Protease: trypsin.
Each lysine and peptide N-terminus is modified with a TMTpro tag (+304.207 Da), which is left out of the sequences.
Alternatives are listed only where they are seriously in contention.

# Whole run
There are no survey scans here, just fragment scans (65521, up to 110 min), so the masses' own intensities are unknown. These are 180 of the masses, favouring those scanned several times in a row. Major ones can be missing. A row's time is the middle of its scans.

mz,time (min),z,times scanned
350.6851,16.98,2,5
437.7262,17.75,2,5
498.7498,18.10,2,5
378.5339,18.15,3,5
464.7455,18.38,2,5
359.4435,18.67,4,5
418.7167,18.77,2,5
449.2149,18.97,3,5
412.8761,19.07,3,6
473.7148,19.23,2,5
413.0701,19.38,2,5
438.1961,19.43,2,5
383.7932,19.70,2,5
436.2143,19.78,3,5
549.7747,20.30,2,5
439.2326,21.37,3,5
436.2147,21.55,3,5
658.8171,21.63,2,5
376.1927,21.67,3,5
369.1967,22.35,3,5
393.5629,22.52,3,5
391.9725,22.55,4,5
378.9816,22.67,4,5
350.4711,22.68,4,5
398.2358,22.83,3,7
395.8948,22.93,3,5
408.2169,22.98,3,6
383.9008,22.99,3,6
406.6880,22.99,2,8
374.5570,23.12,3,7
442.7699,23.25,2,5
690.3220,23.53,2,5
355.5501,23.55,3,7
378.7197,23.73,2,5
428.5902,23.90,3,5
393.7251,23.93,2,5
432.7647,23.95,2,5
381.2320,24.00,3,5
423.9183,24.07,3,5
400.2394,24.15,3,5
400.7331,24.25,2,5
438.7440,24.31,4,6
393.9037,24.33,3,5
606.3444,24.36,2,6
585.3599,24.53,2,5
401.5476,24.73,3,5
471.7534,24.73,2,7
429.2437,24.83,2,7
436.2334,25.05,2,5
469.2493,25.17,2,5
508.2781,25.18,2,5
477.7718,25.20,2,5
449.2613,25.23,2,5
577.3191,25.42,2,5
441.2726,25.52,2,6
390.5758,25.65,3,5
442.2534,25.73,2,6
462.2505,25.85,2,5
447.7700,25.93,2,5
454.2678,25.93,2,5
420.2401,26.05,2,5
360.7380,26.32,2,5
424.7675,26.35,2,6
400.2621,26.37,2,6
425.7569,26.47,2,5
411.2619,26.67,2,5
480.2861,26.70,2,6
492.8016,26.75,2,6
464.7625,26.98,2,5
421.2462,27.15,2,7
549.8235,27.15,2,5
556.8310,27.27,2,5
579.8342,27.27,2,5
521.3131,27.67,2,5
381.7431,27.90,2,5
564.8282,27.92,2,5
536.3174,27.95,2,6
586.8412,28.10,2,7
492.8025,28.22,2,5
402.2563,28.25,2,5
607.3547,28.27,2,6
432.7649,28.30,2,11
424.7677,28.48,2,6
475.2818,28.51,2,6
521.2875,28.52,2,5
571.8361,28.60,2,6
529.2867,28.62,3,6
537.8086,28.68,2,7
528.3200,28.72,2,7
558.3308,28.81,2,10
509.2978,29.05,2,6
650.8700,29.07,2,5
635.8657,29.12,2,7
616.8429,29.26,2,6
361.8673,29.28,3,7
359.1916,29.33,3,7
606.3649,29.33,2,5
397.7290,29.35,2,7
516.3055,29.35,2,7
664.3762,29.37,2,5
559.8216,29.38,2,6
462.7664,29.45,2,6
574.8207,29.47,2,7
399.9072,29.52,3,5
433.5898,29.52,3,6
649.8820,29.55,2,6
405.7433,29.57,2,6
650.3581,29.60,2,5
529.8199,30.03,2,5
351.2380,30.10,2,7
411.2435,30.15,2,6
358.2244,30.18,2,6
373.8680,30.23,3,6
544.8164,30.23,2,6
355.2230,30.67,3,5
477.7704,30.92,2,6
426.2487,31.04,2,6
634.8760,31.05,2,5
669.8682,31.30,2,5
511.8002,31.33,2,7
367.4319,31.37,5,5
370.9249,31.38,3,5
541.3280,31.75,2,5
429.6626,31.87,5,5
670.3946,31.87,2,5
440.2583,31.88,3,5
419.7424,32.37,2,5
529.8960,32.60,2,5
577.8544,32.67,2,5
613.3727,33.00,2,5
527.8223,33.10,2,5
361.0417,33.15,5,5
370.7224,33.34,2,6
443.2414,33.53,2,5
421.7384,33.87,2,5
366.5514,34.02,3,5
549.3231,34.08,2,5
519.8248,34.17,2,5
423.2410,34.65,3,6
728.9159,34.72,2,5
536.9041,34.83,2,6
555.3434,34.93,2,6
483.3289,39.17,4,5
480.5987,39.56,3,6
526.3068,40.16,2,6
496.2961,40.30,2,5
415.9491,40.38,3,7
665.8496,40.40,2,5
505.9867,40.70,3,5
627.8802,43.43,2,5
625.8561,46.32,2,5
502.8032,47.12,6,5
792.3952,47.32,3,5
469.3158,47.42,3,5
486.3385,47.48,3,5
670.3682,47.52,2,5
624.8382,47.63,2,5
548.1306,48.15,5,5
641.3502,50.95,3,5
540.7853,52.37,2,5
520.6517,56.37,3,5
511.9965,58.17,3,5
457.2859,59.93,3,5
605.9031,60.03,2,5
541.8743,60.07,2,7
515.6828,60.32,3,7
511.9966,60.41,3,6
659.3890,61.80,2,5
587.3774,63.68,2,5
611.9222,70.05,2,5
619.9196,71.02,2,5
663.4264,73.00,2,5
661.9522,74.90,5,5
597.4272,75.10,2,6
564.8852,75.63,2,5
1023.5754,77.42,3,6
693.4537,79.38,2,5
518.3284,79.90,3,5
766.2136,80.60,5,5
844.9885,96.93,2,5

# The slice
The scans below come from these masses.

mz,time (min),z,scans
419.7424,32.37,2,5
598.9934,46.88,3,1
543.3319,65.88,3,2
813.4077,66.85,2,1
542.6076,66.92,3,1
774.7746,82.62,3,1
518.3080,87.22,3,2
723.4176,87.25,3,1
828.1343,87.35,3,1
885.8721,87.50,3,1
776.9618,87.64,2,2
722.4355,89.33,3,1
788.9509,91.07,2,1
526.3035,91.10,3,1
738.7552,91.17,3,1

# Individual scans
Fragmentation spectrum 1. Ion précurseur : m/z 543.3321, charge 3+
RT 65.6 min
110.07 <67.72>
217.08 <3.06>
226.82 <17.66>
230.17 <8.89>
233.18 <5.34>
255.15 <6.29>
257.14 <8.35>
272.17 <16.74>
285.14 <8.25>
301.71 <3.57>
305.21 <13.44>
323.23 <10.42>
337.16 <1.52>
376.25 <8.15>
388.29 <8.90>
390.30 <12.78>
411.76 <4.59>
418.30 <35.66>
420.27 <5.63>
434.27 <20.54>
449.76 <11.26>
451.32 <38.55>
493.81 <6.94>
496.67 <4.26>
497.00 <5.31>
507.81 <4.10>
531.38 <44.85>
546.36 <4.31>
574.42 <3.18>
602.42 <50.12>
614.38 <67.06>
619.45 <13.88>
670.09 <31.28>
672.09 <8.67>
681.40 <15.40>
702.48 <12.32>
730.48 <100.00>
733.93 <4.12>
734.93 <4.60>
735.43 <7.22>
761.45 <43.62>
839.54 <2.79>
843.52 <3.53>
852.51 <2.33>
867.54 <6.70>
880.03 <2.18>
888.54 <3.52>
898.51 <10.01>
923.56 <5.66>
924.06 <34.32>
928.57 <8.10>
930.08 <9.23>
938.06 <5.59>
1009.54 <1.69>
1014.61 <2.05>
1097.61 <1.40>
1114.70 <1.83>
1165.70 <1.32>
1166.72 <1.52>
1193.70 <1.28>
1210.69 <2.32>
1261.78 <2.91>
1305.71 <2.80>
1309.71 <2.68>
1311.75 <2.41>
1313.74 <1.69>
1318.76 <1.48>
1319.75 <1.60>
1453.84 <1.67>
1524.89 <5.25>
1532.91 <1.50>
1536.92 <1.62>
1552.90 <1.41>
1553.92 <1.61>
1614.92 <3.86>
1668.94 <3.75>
Matched peaks:
451.32	y1
614.38	y2
761.45	y3
898.51	y4
449.76	y4 2+
1097.61	y6
1210.69	y7
418.30	b1
531.38	b2
602.42	b3
730.48	b4
867.54	b5
434.27	b5 2+
1014.61	b6
507.81	b6 2+
1009.54	y5-NH3
390.30	a1
574.42	a3
702.48	a4
839.54	a5
257.14	internal-HF-CO
285.14	internal-HF
337.16	internal-AQH
110.07	Imm-H
305.21	intact tag
Peptide: ILAQHFYK
How sure: very high

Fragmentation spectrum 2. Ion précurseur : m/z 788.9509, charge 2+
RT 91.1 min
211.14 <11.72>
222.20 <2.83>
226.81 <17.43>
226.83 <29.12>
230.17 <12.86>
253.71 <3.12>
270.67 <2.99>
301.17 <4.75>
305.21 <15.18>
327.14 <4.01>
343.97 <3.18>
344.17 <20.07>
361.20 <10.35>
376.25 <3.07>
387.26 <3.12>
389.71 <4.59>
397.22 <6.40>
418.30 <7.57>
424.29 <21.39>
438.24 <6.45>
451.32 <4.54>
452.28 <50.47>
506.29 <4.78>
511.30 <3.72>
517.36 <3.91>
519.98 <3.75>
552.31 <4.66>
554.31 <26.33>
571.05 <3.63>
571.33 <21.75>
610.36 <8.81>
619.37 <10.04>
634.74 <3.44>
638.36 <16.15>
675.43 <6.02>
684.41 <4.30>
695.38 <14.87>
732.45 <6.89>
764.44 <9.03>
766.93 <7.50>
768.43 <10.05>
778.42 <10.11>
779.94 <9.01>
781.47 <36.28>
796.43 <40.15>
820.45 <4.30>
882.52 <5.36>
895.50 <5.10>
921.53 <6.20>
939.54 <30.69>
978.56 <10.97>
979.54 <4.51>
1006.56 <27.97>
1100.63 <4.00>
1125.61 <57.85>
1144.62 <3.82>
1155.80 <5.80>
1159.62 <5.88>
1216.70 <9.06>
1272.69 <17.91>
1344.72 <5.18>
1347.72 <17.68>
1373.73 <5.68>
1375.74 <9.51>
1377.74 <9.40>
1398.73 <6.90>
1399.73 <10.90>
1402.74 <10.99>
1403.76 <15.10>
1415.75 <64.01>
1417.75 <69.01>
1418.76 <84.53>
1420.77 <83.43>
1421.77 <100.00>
Matched peaks:
361.20	y2
571.33	y4
684.41	y5
781.47	y6
882.52	y7
939.54	y8
1125.61	y9
452.28	b1
638.36	b2
695.38	b3
796.43	b4
1006.56	b6
1216.70	b8
344.17	y2-NH3
554.31	y4-NH3
764.44	y6-NH3
921.53	y8-H2O
778.42	b4-H2O
424.29	a1
610.36	a2
768.43	a4
779.94	prec-H2O 2+
397.22	internal-PIW
305.21	intact tag
Peptide: FWGTPLPIWR
How sure: low
Alternatives: FWGTPLPLWR - very low

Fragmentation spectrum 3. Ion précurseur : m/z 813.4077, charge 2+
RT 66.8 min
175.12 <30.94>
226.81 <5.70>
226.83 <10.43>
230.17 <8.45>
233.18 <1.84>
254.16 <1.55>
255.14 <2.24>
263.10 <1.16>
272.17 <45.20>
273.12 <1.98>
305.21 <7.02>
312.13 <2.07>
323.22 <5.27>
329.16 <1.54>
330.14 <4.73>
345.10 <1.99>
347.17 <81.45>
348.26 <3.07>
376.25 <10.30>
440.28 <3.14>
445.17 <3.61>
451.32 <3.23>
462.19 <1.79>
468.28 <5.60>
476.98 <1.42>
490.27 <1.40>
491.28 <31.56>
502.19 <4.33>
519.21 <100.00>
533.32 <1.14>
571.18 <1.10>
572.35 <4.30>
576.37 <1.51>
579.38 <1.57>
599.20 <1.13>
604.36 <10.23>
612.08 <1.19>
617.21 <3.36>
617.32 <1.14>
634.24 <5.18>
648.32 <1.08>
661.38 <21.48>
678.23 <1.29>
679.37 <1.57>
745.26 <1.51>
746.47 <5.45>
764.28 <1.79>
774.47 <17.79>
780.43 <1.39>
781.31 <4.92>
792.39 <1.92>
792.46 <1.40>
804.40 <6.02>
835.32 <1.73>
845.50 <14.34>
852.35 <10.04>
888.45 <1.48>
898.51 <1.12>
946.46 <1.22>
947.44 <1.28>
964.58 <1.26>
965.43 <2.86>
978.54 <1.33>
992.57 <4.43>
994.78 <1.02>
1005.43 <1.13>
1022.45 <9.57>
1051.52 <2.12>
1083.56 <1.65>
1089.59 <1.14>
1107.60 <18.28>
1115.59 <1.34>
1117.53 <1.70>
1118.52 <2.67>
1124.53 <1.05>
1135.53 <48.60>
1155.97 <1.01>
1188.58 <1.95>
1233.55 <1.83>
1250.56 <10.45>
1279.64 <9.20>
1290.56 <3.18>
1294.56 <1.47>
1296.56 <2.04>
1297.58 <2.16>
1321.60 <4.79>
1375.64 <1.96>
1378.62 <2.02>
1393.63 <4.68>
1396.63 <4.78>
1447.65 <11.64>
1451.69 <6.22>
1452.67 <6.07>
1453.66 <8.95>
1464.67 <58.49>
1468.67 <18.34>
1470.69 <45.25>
Matched peaks:
175.12	y1
347.17	y3
462.19	y4
519.21	y5
634.24	y6
781.31	y7
852.35	y8
965.43	y9
1022.45	y10
1135.53	y11
1250.56	y12
376.25	b1
491.28	b2
604.36	b3
661.38	b4
774.47	b5
845.50	b6
992.57	b7
1107.60	b8
1279.64	b10
1451.69	b12
273.12	y2-NH3
329.16	y3-H2O
330.14	y3-NH3
445.17	y4-NH3
502.19	y5-NH3
617.21	y6-NH3
764.28	y7-NH3
835.32	y8-NH3
1005.43	y10-NH3
1117.53	y11-H2O
1118.52	y11-NH3
1089.59	b8-H2O
348.26	a1
576.37	a3
746.47	a5
964.58	a7
804.40	prec-H2O 2+
263.10	internal-FD
345.10	internal-DGDG
305.21	intact tag
Peptide: ADLGIAFDGDGDR
How sure: very high

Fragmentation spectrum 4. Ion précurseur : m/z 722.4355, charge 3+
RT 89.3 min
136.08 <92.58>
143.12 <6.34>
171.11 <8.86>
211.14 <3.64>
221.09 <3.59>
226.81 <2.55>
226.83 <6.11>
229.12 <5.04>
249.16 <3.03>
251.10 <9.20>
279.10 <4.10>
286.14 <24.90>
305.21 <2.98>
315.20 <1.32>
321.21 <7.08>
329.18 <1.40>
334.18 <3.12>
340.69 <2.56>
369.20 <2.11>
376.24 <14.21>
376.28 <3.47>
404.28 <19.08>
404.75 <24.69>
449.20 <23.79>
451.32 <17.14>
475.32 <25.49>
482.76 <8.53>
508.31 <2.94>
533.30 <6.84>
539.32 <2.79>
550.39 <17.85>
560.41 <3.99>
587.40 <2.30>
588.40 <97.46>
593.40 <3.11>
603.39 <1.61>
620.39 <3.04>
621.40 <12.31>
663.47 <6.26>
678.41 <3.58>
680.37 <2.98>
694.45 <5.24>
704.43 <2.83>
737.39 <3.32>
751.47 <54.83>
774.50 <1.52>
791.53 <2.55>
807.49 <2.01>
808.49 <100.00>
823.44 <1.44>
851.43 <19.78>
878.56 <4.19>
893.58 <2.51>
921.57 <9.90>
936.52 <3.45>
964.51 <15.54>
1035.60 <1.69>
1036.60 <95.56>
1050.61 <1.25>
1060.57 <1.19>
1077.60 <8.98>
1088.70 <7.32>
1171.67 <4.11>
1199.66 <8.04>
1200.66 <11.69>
Matched peaks:
451.32	y1
550.39	y2
663.47	y3
791.53	y4
878.56	y5
1088.70	y7
533.30	b2
680.37	b3
737.39	b4
851.43	b5
964.51	b6
1077.60	b7
774.50	y4-NH3
808.49	y12-NH3 2+
1060.57	b7-NH3
823.44	a5
936.52	a6
329.18	internal-LSQ
539.32	internal-PLSQL
305.21	intact tag
Peptide: NNFGNLIPLSQLVK
How sure: very high

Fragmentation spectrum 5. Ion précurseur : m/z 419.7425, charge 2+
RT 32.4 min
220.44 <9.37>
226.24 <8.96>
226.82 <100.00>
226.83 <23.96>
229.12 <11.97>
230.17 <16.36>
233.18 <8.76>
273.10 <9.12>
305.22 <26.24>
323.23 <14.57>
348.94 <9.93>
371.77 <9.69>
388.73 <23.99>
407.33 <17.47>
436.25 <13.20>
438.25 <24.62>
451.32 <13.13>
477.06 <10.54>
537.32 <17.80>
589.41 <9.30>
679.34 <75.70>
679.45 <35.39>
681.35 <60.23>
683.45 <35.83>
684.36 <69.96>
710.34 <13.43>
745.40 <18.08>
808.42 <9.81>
Matched peaks: nothing assigned
Peptide: no confident match

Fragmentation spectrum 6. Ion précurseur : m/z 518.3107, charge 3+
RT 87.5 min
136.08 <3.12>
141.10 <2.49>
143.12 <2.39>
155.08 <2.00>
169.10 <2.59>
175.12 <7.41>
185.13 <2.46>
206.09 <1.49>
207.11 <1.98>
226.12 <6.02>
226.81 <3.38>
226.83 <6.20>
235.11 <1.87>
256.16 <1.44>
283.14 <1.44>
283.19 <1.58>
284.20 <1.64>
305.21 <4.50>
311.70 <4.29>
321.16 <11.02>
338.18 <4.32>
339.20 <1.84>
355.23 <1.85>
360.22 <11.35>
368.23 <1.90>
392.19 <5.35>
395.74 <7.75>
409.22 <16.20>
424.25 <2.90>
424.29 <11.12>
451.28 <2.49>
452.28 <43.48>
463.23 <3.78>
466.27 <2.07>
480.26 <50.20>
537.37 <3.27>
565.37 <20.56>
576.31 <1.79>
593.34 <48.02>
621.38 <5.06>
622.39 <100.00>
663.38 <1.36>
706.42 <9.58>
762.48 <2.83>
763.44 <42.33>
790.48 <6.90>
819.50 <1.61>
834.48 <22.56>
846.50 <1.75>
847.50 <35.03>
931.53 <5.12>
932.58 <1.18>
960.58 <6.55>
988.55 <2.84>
Matched peaks:
175.12	y1
338.18	y2
409.22	y3
480.26	y4
593.34	y5
706.42	y6
763.44	y7
834.48	y8
931.53	y9
466.27	y9 2+
988.55	y10
452.28	b1
565.37	b2
622.39	b3
790.48	b5
847.50	b6
960.58	b7
321.16	y2-NH3
392.19	y3-NH3
463.23	y4-NH3
576.31	y5-NH3
424.29	a1
537.37	a2
762.48	a5
819.50	a6
932.58	a7
141.10	internal-PA-CO
155.08	internal-GP
169.10	internal-PA
185.13	internal-LA
207.11	internal-AY-CO
226.12	internal-GPA
235.11	internal-AY
256.16	internal-LAA
283.14	internal-GPAG
284.20	internal-GLL
339.20	internal-IGPA
355.23	internal-AGLL
136.08	Imm-Y
305.21	intact tag
Peptide: FIGPAGLLAAYR
How sure: very high

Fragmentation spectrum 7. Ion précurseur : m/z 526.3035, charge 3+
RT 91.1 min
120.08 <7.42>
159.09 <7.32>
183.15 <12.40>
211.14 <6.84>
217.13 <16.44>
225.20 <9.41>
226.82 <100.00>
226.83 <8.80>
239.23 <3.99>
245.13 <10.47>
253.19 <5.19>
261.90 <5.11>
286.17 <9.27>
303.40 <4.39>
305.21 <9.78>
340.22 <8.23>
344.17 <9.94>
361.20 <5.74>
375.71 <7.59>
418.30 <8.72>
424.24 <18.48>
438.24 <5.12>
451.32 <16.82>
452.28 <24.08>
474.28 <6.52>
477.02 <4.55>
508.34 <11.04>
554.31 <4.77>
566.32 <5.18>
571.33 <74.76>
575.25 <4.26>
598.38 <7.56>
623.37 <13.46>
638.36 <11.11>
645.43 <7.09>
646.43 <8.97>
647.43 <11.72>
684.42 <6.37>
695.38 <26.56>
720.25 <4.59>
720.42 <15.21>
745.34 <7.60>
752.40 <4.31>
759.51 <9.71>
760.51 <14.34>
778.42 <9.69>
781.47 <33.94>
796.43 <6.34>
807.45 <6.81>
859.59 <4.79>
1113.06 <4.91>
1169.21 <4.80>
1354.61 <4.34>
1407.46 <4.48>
Matched peaks:
361.20	y2
474.28	y3
571.33	y4
286.17	y4 2+
684.42	y5
781.47	y6
452.28	b1
638.36	b2
695.38	b3
796.43	b4
344.17	y2-NH3
554.31	y4-NH3
778.42	b4-H2O
120.08	Imm-F
159.09	Imm-W
305.21	intact tag
Peptide: FWGTPLPIWR
How sure: low
Alternatives: FWGTPLPLWR - very low

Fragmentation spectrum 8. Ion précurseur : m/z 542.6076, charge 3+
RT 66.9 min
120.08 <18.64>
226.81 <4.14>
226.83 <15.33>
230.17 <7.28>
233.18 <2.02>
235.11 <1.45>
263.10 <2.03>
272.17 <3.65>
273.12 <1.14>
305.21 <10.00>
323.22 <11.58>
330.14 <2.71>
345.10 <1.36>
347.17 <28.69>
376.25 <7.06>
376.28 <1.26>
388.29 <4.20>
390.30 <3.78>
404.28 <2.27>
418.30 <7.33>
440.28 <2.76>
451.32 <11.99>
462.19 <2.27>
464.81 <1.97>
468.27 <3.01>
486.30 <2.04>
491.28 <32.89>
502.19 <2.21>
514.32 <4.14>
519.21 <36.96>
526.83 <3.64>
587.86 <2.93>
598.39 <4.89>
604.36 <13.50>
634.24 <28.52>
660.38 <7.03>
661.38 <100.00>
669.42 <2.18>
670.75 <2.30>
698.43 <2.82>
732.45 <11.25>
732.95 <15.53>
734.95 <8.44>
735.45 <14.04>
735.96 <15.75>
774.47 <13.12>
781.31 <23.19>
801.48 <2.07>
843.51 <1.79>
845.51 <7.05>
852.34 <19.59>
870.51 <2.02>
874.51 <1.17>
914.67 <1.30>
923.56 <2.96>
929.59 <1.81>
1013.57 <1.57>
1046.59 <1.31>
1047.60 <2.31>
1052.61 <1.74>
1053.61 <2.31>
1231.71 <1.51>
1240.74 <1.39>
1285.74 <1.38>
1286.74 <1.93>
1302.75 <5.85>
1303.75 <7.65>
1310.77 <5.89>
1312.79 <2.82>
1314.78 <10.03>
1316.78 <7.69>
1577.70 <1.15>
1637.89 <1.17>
Same neutral mass as scan 3, at another charge and at about the same time. Recurring here: scan 3's b5, b6, y3, y4, y5, y6, y7 and y8.
Matched peaks:
347.17	y3
462.19	y4
519.21	y5
634.24	y6
781.31	y7
852.34	y8
376.25	b1
491.28	b2
604.36	b3
661.38	b4
774.47	b5
845.51	b6
273.12	y2-NH3
330.14	y3-NH3
502.19	y5-NH3
235.11	internal-FD-CO
263.10	internal-FD
345.10	internal-DGDG
120.08	Imm-F
305.21	intact tag
Peptide: ADLGIAFDGDGDR
How sure: very high

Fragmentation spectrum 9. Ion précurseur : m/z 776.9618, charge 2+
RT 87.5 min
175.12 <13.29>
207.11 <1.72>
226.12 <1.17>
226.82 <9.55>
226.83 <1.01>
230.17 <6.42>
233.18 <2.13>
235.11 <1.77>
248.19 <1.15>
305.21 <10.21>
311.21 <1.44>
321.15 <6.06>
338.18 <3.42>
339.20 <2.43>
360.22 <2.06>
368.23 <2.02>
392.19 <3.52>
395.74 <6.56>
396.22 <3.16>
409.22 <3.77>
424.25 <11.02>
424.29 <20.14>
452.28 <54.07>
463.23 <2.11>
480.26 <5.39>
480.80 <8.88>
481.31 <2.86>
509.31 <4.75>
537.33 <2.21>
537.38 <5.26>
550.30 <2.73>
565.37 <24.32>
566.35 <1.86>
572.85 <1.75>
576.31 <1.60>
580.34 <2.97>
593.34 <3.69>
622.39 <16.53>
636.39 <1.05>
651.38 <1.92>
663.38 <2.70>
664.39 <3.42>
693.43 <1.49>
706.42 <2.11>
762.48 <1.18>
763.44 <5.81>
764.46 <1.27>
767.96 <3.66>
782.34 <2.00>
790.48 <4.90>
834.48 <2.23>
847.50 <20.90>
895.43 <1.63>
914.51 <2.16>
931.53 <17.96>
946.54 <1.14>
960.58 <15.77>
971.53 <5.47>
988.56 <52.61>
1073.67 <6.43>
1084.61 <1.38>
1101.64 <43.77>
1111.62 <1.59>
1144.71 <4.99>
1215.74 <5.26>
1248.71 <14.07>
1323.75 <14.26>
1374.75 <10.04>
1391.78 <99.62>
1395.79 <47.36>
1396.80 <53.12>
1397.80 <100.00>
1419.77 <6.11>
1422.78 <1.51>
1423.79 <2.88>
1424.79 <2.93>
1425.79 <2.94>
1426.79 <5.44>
The same neutral mass as scan 6, at another charge and at about the same time. Shared peaks include scan 6's y3, y4, y5, y6, y7, y8, y9 and y10.
Matched peaks:
175.12	y1
338.18	y2
409.22	y3
480.26	y4
593.34	y5
706.42	y6
763.44	y7
834.48	y8
931.53	y9
988.56	y10
1101.64	y11
452.28	b1
565.37	b2
622.39	b3
790.48	b5
847.50	b6
960.58	b7
1073.67	b8
1144.71	b9
1215.74	b10
321.15	y2-NH3
392.19	y3-NH3
463.23	y4-NH3
576.31	y5-NH3
914.51	y9-NH3
971.53	y10-NH3
1084.61	y11-NH3
424.29	a1
762.48	a5
767.96	prec-H2O 2+
207.11	internal-AY-CO
226.12	internal-GPA
235.11	internal-AY
339.20	internal-IGPA
305.21	intact tag
Peptide: FIGPAGLLAAYR
How sure: very high

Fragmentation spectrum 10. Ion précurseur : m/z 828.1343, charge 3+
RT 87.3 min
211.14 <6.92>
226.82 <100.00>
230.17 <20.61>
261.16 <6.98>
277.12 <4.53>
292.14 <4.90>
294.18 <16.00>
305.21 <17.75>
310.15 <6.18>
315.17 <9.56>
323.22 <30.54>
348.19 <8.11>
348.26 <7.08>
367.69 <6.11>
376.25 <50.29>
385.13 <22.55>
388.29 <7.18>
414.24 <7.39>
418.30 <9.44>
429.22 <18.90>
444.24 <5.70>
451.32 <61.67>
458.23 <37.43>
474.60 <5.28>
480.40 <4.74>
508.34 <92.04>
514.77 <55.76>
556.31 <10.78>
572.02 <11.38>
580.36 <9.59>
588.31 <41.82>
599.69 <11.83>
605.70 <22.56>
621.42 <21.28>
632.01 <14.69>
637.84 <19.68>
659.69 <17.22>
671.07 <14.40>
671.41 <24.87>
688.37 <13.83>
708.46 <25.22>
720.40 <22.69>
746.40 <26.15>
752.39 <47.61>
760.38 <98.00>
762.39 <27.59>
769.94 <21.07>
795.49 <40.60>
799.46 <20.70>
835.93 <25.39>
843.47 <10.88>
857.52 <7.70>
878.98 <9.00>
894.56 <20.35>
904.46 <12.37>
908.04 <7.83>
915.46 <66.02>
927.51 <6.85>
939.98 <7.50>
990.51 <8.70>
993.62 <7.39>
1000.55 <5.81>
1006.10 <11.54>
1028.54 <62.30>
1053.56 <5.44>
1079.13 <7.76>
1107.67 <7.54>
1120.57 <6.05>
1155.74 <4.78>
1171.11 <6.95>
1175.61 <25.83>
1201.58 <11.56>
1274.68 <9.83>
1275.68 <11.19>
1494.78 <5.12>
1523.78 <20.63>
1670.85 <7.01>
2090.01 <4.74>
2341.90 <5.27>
Matched peaks:
451.32	y1
508.34	y2
621.42	y3
708.46	y4
795.49	y5
894.56	y6
993.62	y7
1107.67	y9
752.39	b4
915.46	b5
1028.54	b6
1175.61	b7
1274.68	b8
1000.55	a6
315.17	internal-VTGG
348.19	internal-FVT
305.21	intact tag
1275.68	b8 isotope
Peptide: MTTNYIFVTGGVVSSLGK
How sure: very high

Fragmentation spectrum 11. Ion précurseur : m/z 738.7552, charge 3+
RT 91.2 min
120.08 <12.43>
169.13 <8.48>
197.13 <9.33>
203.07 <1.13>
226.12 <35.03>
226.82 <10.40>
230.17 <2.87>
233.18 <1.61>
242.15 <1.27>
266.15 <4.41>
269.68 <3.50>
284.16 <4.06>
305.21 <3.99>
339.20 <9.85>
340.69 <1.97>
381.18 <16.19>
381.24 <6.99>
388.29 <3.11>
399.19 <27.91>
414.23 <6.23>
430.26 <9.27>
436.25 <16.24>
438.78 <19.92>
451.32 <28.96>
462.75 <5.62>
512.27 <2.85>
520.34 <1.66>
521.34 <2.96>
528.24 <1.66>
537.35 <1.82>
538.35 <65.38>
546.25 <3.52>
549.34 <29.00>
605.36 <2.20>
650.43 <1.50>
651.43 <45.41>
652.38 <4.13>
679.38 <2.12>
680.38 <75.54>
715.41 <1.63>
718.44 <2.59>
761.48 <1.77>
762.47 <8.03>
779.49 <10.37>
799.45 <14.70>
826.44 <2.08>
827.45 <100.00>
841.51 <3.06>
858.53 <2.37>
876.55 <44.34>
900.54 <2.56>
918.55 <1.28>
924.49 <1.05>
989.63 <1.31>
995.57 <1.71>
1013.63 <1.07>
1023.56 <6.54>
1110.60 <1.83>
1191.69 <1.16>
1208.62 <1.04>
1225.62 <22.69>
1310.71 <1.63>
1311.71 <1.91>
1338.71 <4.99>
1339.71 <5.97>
Matched peaks:
451.32	y1
538.35	y2
269.68	y2 2+
651.43	y3
779.49	y4
876.55	y5
438.78	y5 2+
989.63	y6
1191.69	y8
436.25	b1
549.34	b2
680.38	b3
827.45	b4
924.49	b5
1023.56	b6
1110.60	b7
1225.62	b8
1338.71	b9
520.34	y2-H2O
761.48	y4-H2O
762.47	y4-NH3
381.24	y4-H2O 2+
858.53	y5-H2O
430.26	y5-NH3 2+
521.34	a2
652.38	a3
799.45	a4
995.57	a6
1310.71	a9
169.13	internal-PV-CO
197.13	internal-PV
203.07	internal-SD
226.12	internal-PQ
242.15	internal-QL
266.15	internal-PVS-H2O
284.16	internal-PVS
339.20	internal-LPQ
399.19	internal-PVSD
512.27	internal-PVSDL
120.08	Imm-F
305.21	intact tag
1311.71	a9 isotope
1339.71	b9 isotope
Peptide: MLMFPVSDLPQLSK
How sure: very high

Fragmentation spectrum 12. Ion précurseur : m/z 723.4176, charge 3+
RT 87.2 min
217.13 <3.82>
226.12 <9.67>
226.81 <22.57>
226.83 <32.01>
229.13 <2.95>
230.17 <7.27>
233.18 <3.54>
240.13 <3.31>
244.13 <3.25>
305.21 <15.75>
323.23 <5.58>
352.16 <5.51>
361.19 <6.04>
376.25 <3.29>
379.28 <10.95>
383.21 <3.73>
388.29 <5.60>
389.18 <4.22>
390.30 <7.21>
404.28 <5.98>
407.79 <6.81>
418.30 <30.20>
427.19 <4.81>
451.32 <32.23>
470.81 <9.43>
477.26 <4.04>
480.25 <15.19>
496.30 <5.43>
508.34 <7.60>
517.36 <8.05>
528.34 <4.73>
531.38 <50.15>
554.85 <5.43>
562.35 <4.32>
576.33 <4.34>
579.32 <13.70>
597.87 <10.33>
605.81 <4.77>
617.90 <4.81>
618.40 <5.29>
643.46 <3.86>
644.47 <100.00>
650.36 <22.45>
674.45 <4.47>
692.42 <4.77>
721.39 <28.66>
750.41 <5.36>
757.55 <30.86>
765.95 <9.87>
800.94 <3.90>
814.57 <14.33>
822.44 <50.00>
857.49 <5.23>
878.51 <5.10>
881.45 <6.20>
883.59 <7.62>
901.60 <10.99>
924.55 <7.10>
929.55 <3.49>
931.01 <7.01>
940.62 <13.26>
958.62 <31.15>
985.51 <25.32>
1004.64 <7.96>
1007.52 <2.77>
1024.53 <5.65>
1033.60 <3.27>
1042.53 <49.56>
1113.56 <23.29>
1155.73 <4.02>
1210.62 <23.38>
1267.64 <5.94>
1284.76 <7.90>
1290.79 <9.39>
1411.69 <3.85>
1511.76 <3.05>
Matched peaks:
480.25	y4
579.32	y5
650.36	y6
721.39	y7
822.44	y8
985.51	y9
1042.53	y10
1113.56	y11
1210.62	y12
605.81	y12 2+
1267.64	y13
1411.69	y15
418.30	b1
531.38	b2
644.47	b3
757.55	b4
814.57	b5
901.60	b6
958.62	b7
229.13	y2-NH3
1024.53	y10-H2O
883.59	b6-H2O
940.62	b7-H2O
390.30	a1
226.12	internal-GPA
244.13	internal-TAA
389.18	internal-PAGY
305.21	intact tag
Peptide: LLILGSGPAGYTAAVYAAR
How sure: very high

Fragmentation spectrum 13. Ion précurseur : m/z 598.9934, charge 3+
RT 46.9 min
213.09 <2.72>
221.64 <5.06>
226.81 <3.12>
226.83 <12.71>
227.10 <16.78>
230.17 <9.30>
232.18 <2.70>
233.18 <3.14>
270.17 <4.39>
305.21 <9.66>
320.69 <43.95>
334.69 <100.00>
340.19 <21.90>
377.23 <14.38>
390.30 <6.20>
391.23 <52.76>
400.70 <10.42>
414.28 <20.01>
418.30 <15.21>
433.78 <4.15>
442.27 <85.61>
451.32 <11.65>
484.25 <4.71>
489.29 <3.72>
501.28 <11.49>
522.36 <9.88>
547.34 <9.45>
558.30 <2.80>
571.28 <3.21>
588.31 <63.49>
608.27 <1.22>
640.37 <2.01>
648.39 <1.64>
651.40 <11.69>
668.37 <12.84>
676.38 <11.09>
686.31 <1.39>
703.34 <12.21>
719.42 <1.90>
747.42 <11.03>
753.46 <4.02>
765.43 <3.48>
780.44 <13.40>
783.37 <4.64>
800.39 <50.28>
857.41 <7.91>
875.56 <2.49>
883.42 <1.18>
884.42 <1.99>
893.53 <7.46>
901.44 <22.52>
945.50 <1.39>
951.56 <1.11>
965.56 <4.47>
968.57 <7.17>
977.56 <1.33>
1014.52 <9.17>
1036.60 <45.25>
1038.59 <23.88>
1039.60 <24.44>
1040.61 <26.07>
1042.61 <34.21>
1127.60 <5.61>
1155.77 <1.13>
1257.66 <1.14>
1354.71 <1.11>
Matched peaks:
501.28	y4
588.31	y5
703.34	y6
800.39	y7
400.70	y7 2+
901.44	y8
1014.52	y9
1127.60	y10
442.27	b1
221.64	b1 2+
270.17	b2 2+
668.37	b3
334.69	b3 2+
391.23	b4 2+
484.25	y4-NH3
571.28	y5-NH3
686.31	y6-NH3
783.37	y7-NH3
884.42	y8-NH3
489.29	b6-H2O 2+
414.28	a1
640.37	a3
213.09	internal-PD
227.10	internal-PE
340.19	internal-PEL
305.21	intact tag
Peptide: HPELITPDSPTQR
How sure: very high

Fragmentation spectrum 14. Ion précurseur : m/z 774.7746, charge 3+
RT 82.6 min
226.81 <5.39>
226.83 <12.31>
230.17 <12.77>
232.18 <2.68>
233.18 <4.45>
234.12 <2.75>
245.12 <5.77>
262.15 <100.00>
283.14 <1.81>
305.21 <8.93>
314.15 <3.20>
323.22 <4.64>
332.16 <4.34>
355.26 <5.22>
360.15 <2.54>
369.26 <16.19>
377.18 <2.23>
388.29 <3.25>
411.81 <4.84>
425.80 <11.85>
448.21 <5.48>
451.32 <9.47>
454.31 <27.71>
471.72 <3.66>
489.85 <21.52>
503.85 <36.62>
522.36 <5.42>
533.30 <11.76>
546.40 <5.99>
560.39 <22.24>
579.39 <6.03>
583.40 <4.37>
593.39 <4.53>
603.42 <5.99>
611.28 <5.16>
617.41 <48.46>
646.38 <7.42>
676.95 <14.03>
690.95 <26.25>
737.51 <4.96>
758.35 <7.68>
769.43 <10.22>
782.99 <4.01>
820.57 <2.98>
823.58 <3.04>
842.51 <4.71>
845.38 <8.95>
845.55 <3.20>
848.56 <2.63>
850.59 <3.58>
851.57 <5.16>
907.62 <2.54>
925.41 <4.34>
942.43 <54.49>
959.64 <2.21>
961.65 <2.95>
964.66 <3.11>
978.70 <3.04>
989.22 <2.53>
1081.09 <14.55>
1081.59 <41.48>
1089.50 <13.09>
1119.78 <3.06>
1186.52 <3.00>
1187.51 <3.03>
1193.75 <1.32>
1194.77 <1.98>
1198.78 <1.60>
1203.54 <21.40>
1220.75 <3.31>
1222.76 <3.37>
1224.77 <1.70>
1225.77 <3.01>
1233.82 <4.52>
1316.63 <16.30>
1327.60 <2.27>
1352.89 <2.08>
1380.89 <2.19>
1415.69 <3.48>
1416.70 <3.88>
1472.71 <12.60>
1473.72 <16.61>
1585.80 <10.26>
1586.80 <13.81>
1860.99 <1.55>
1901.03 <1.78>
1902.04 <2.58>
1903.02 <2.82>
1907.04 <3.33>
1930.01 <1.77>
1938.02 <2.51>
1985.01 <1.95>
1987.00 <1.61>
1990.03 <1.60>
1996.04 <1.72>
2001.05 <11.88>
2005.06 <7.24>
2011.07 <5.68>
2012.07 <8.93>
Matched peaks:
262.15	y2
377.18	y3
448.21	y4
611.28	y5
758.35	y6
845.38	y7
942.43	y8
471.72	y8 2+
1089.50	y9
1203.54	y10
1316.63	y11
1415.69	y12
1472.71	y13
1585.80	y14
737.51	b1
369.26	b1 2+
425.80	b2 2+
907.62	b3
454.31	b3 2+
503.85	b4 2+
1119.78	b5
560.39	b5 2+
1233.82	b6
617.41	b6 2+
1380.89	b7
690.95	b7 2+
782.99	b9 2+
245.12	y2-NH3
360.15	y3-NH3
925.41	y8-NH3
1186.52	y10-NH3
1352.89	a7
314.15	internal-FPS-H2O
332.16	internal-FPS
305.21	intact tag
1416.70	y12 isotope
1473.72	y13 isotope
1586.80	y14 isotope
Peptide: KIGVINFPSFYADSR
How sure: very high

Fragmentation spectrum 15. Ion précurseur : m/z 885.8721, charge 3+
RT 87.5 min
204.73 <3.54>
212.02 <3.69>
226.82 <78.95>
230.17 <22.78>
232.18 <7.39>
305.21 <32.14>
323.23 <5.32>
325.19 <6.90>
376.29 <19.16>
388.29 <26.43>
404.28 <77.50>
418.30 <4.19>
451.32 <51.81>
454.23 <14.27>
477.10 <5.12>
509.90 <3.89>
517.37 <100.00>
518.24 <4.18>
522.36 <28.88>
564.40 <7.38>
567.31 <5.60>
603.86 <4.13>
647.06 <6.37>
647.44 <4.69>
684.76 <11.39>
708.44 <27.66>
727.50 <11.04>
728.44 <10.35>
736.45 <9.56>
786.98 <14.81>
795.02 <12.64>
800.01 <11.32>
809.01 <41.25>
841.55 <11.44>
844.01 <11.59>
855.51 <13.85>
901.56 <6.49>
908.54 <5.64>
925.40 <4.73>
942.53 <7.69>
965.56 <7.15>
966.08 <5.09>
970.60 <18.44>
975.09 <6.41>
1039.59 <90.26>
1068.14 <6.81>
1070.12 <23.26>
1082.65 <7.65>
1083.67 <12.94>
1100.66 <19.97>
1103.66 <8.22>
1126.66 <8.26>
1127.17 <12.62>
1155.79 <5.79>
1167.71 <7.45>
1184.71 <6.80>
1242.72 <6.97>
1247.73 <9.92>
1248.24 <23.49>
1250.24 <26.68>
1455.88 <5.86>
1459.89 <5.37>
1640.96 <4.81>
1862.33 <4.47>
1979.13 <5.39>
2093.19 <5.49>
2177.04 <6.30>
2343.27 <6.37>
Matched peaks:
451.32	y1
522.36	y2
708.44	y3
855.51	y4
942.53	y5
1039.59	y6
736.45	y7 2+
786.98	y8 2+
1070.12	y13 2+
1126.66	y14 2+
404.28	b1
517.37	b2
727.50	b4
841.55	b5
970.60	b6
1083.67	b7
809.01	b9 2+
800.01	b9-H2O 2+
966.08	b12-NH3 2+
376.29	a1
325.19	internal-PLN
454.23	internal-PLNE
518.24	internal-PSFW
567.31	internal-PLNEI
647.44	internal-ITK
305.21	intact tag
1127.17	y14 2+ isotope
Peptide: VLPLNEITKPSFWAK
How sure: very high

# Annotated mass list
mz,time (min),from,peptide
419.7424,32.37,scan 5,unassigned
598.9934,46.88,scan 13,HPELITPDSPTQR
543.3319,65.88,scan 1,ILAQHFYK
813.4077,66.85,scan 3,ADLGIAFDGDGDR
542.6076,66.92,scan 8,ADLGIAFDGDGDR
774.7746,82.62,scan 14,KIGVINFPSFYADSR
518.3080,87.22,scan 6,FIGPAGLLAAYR
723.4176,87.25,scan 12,LLILGSGPAGYTAAVYAAR
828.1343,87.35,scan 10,MTTNYIFVTGGVVSSLGK
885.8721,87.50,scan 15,VLPLNEITKPSFWAK
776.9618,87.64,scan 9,FIGPAGLLAAYR
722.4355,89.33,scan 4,NNFGNLIPLSQLVK
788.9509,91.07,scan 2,FWGTPLPIWR (I or L uncertain)
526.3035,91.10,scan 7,FWGTPLPIWR (I or L uncertain)
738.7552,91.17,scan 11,MLMFPVSDLPQLSK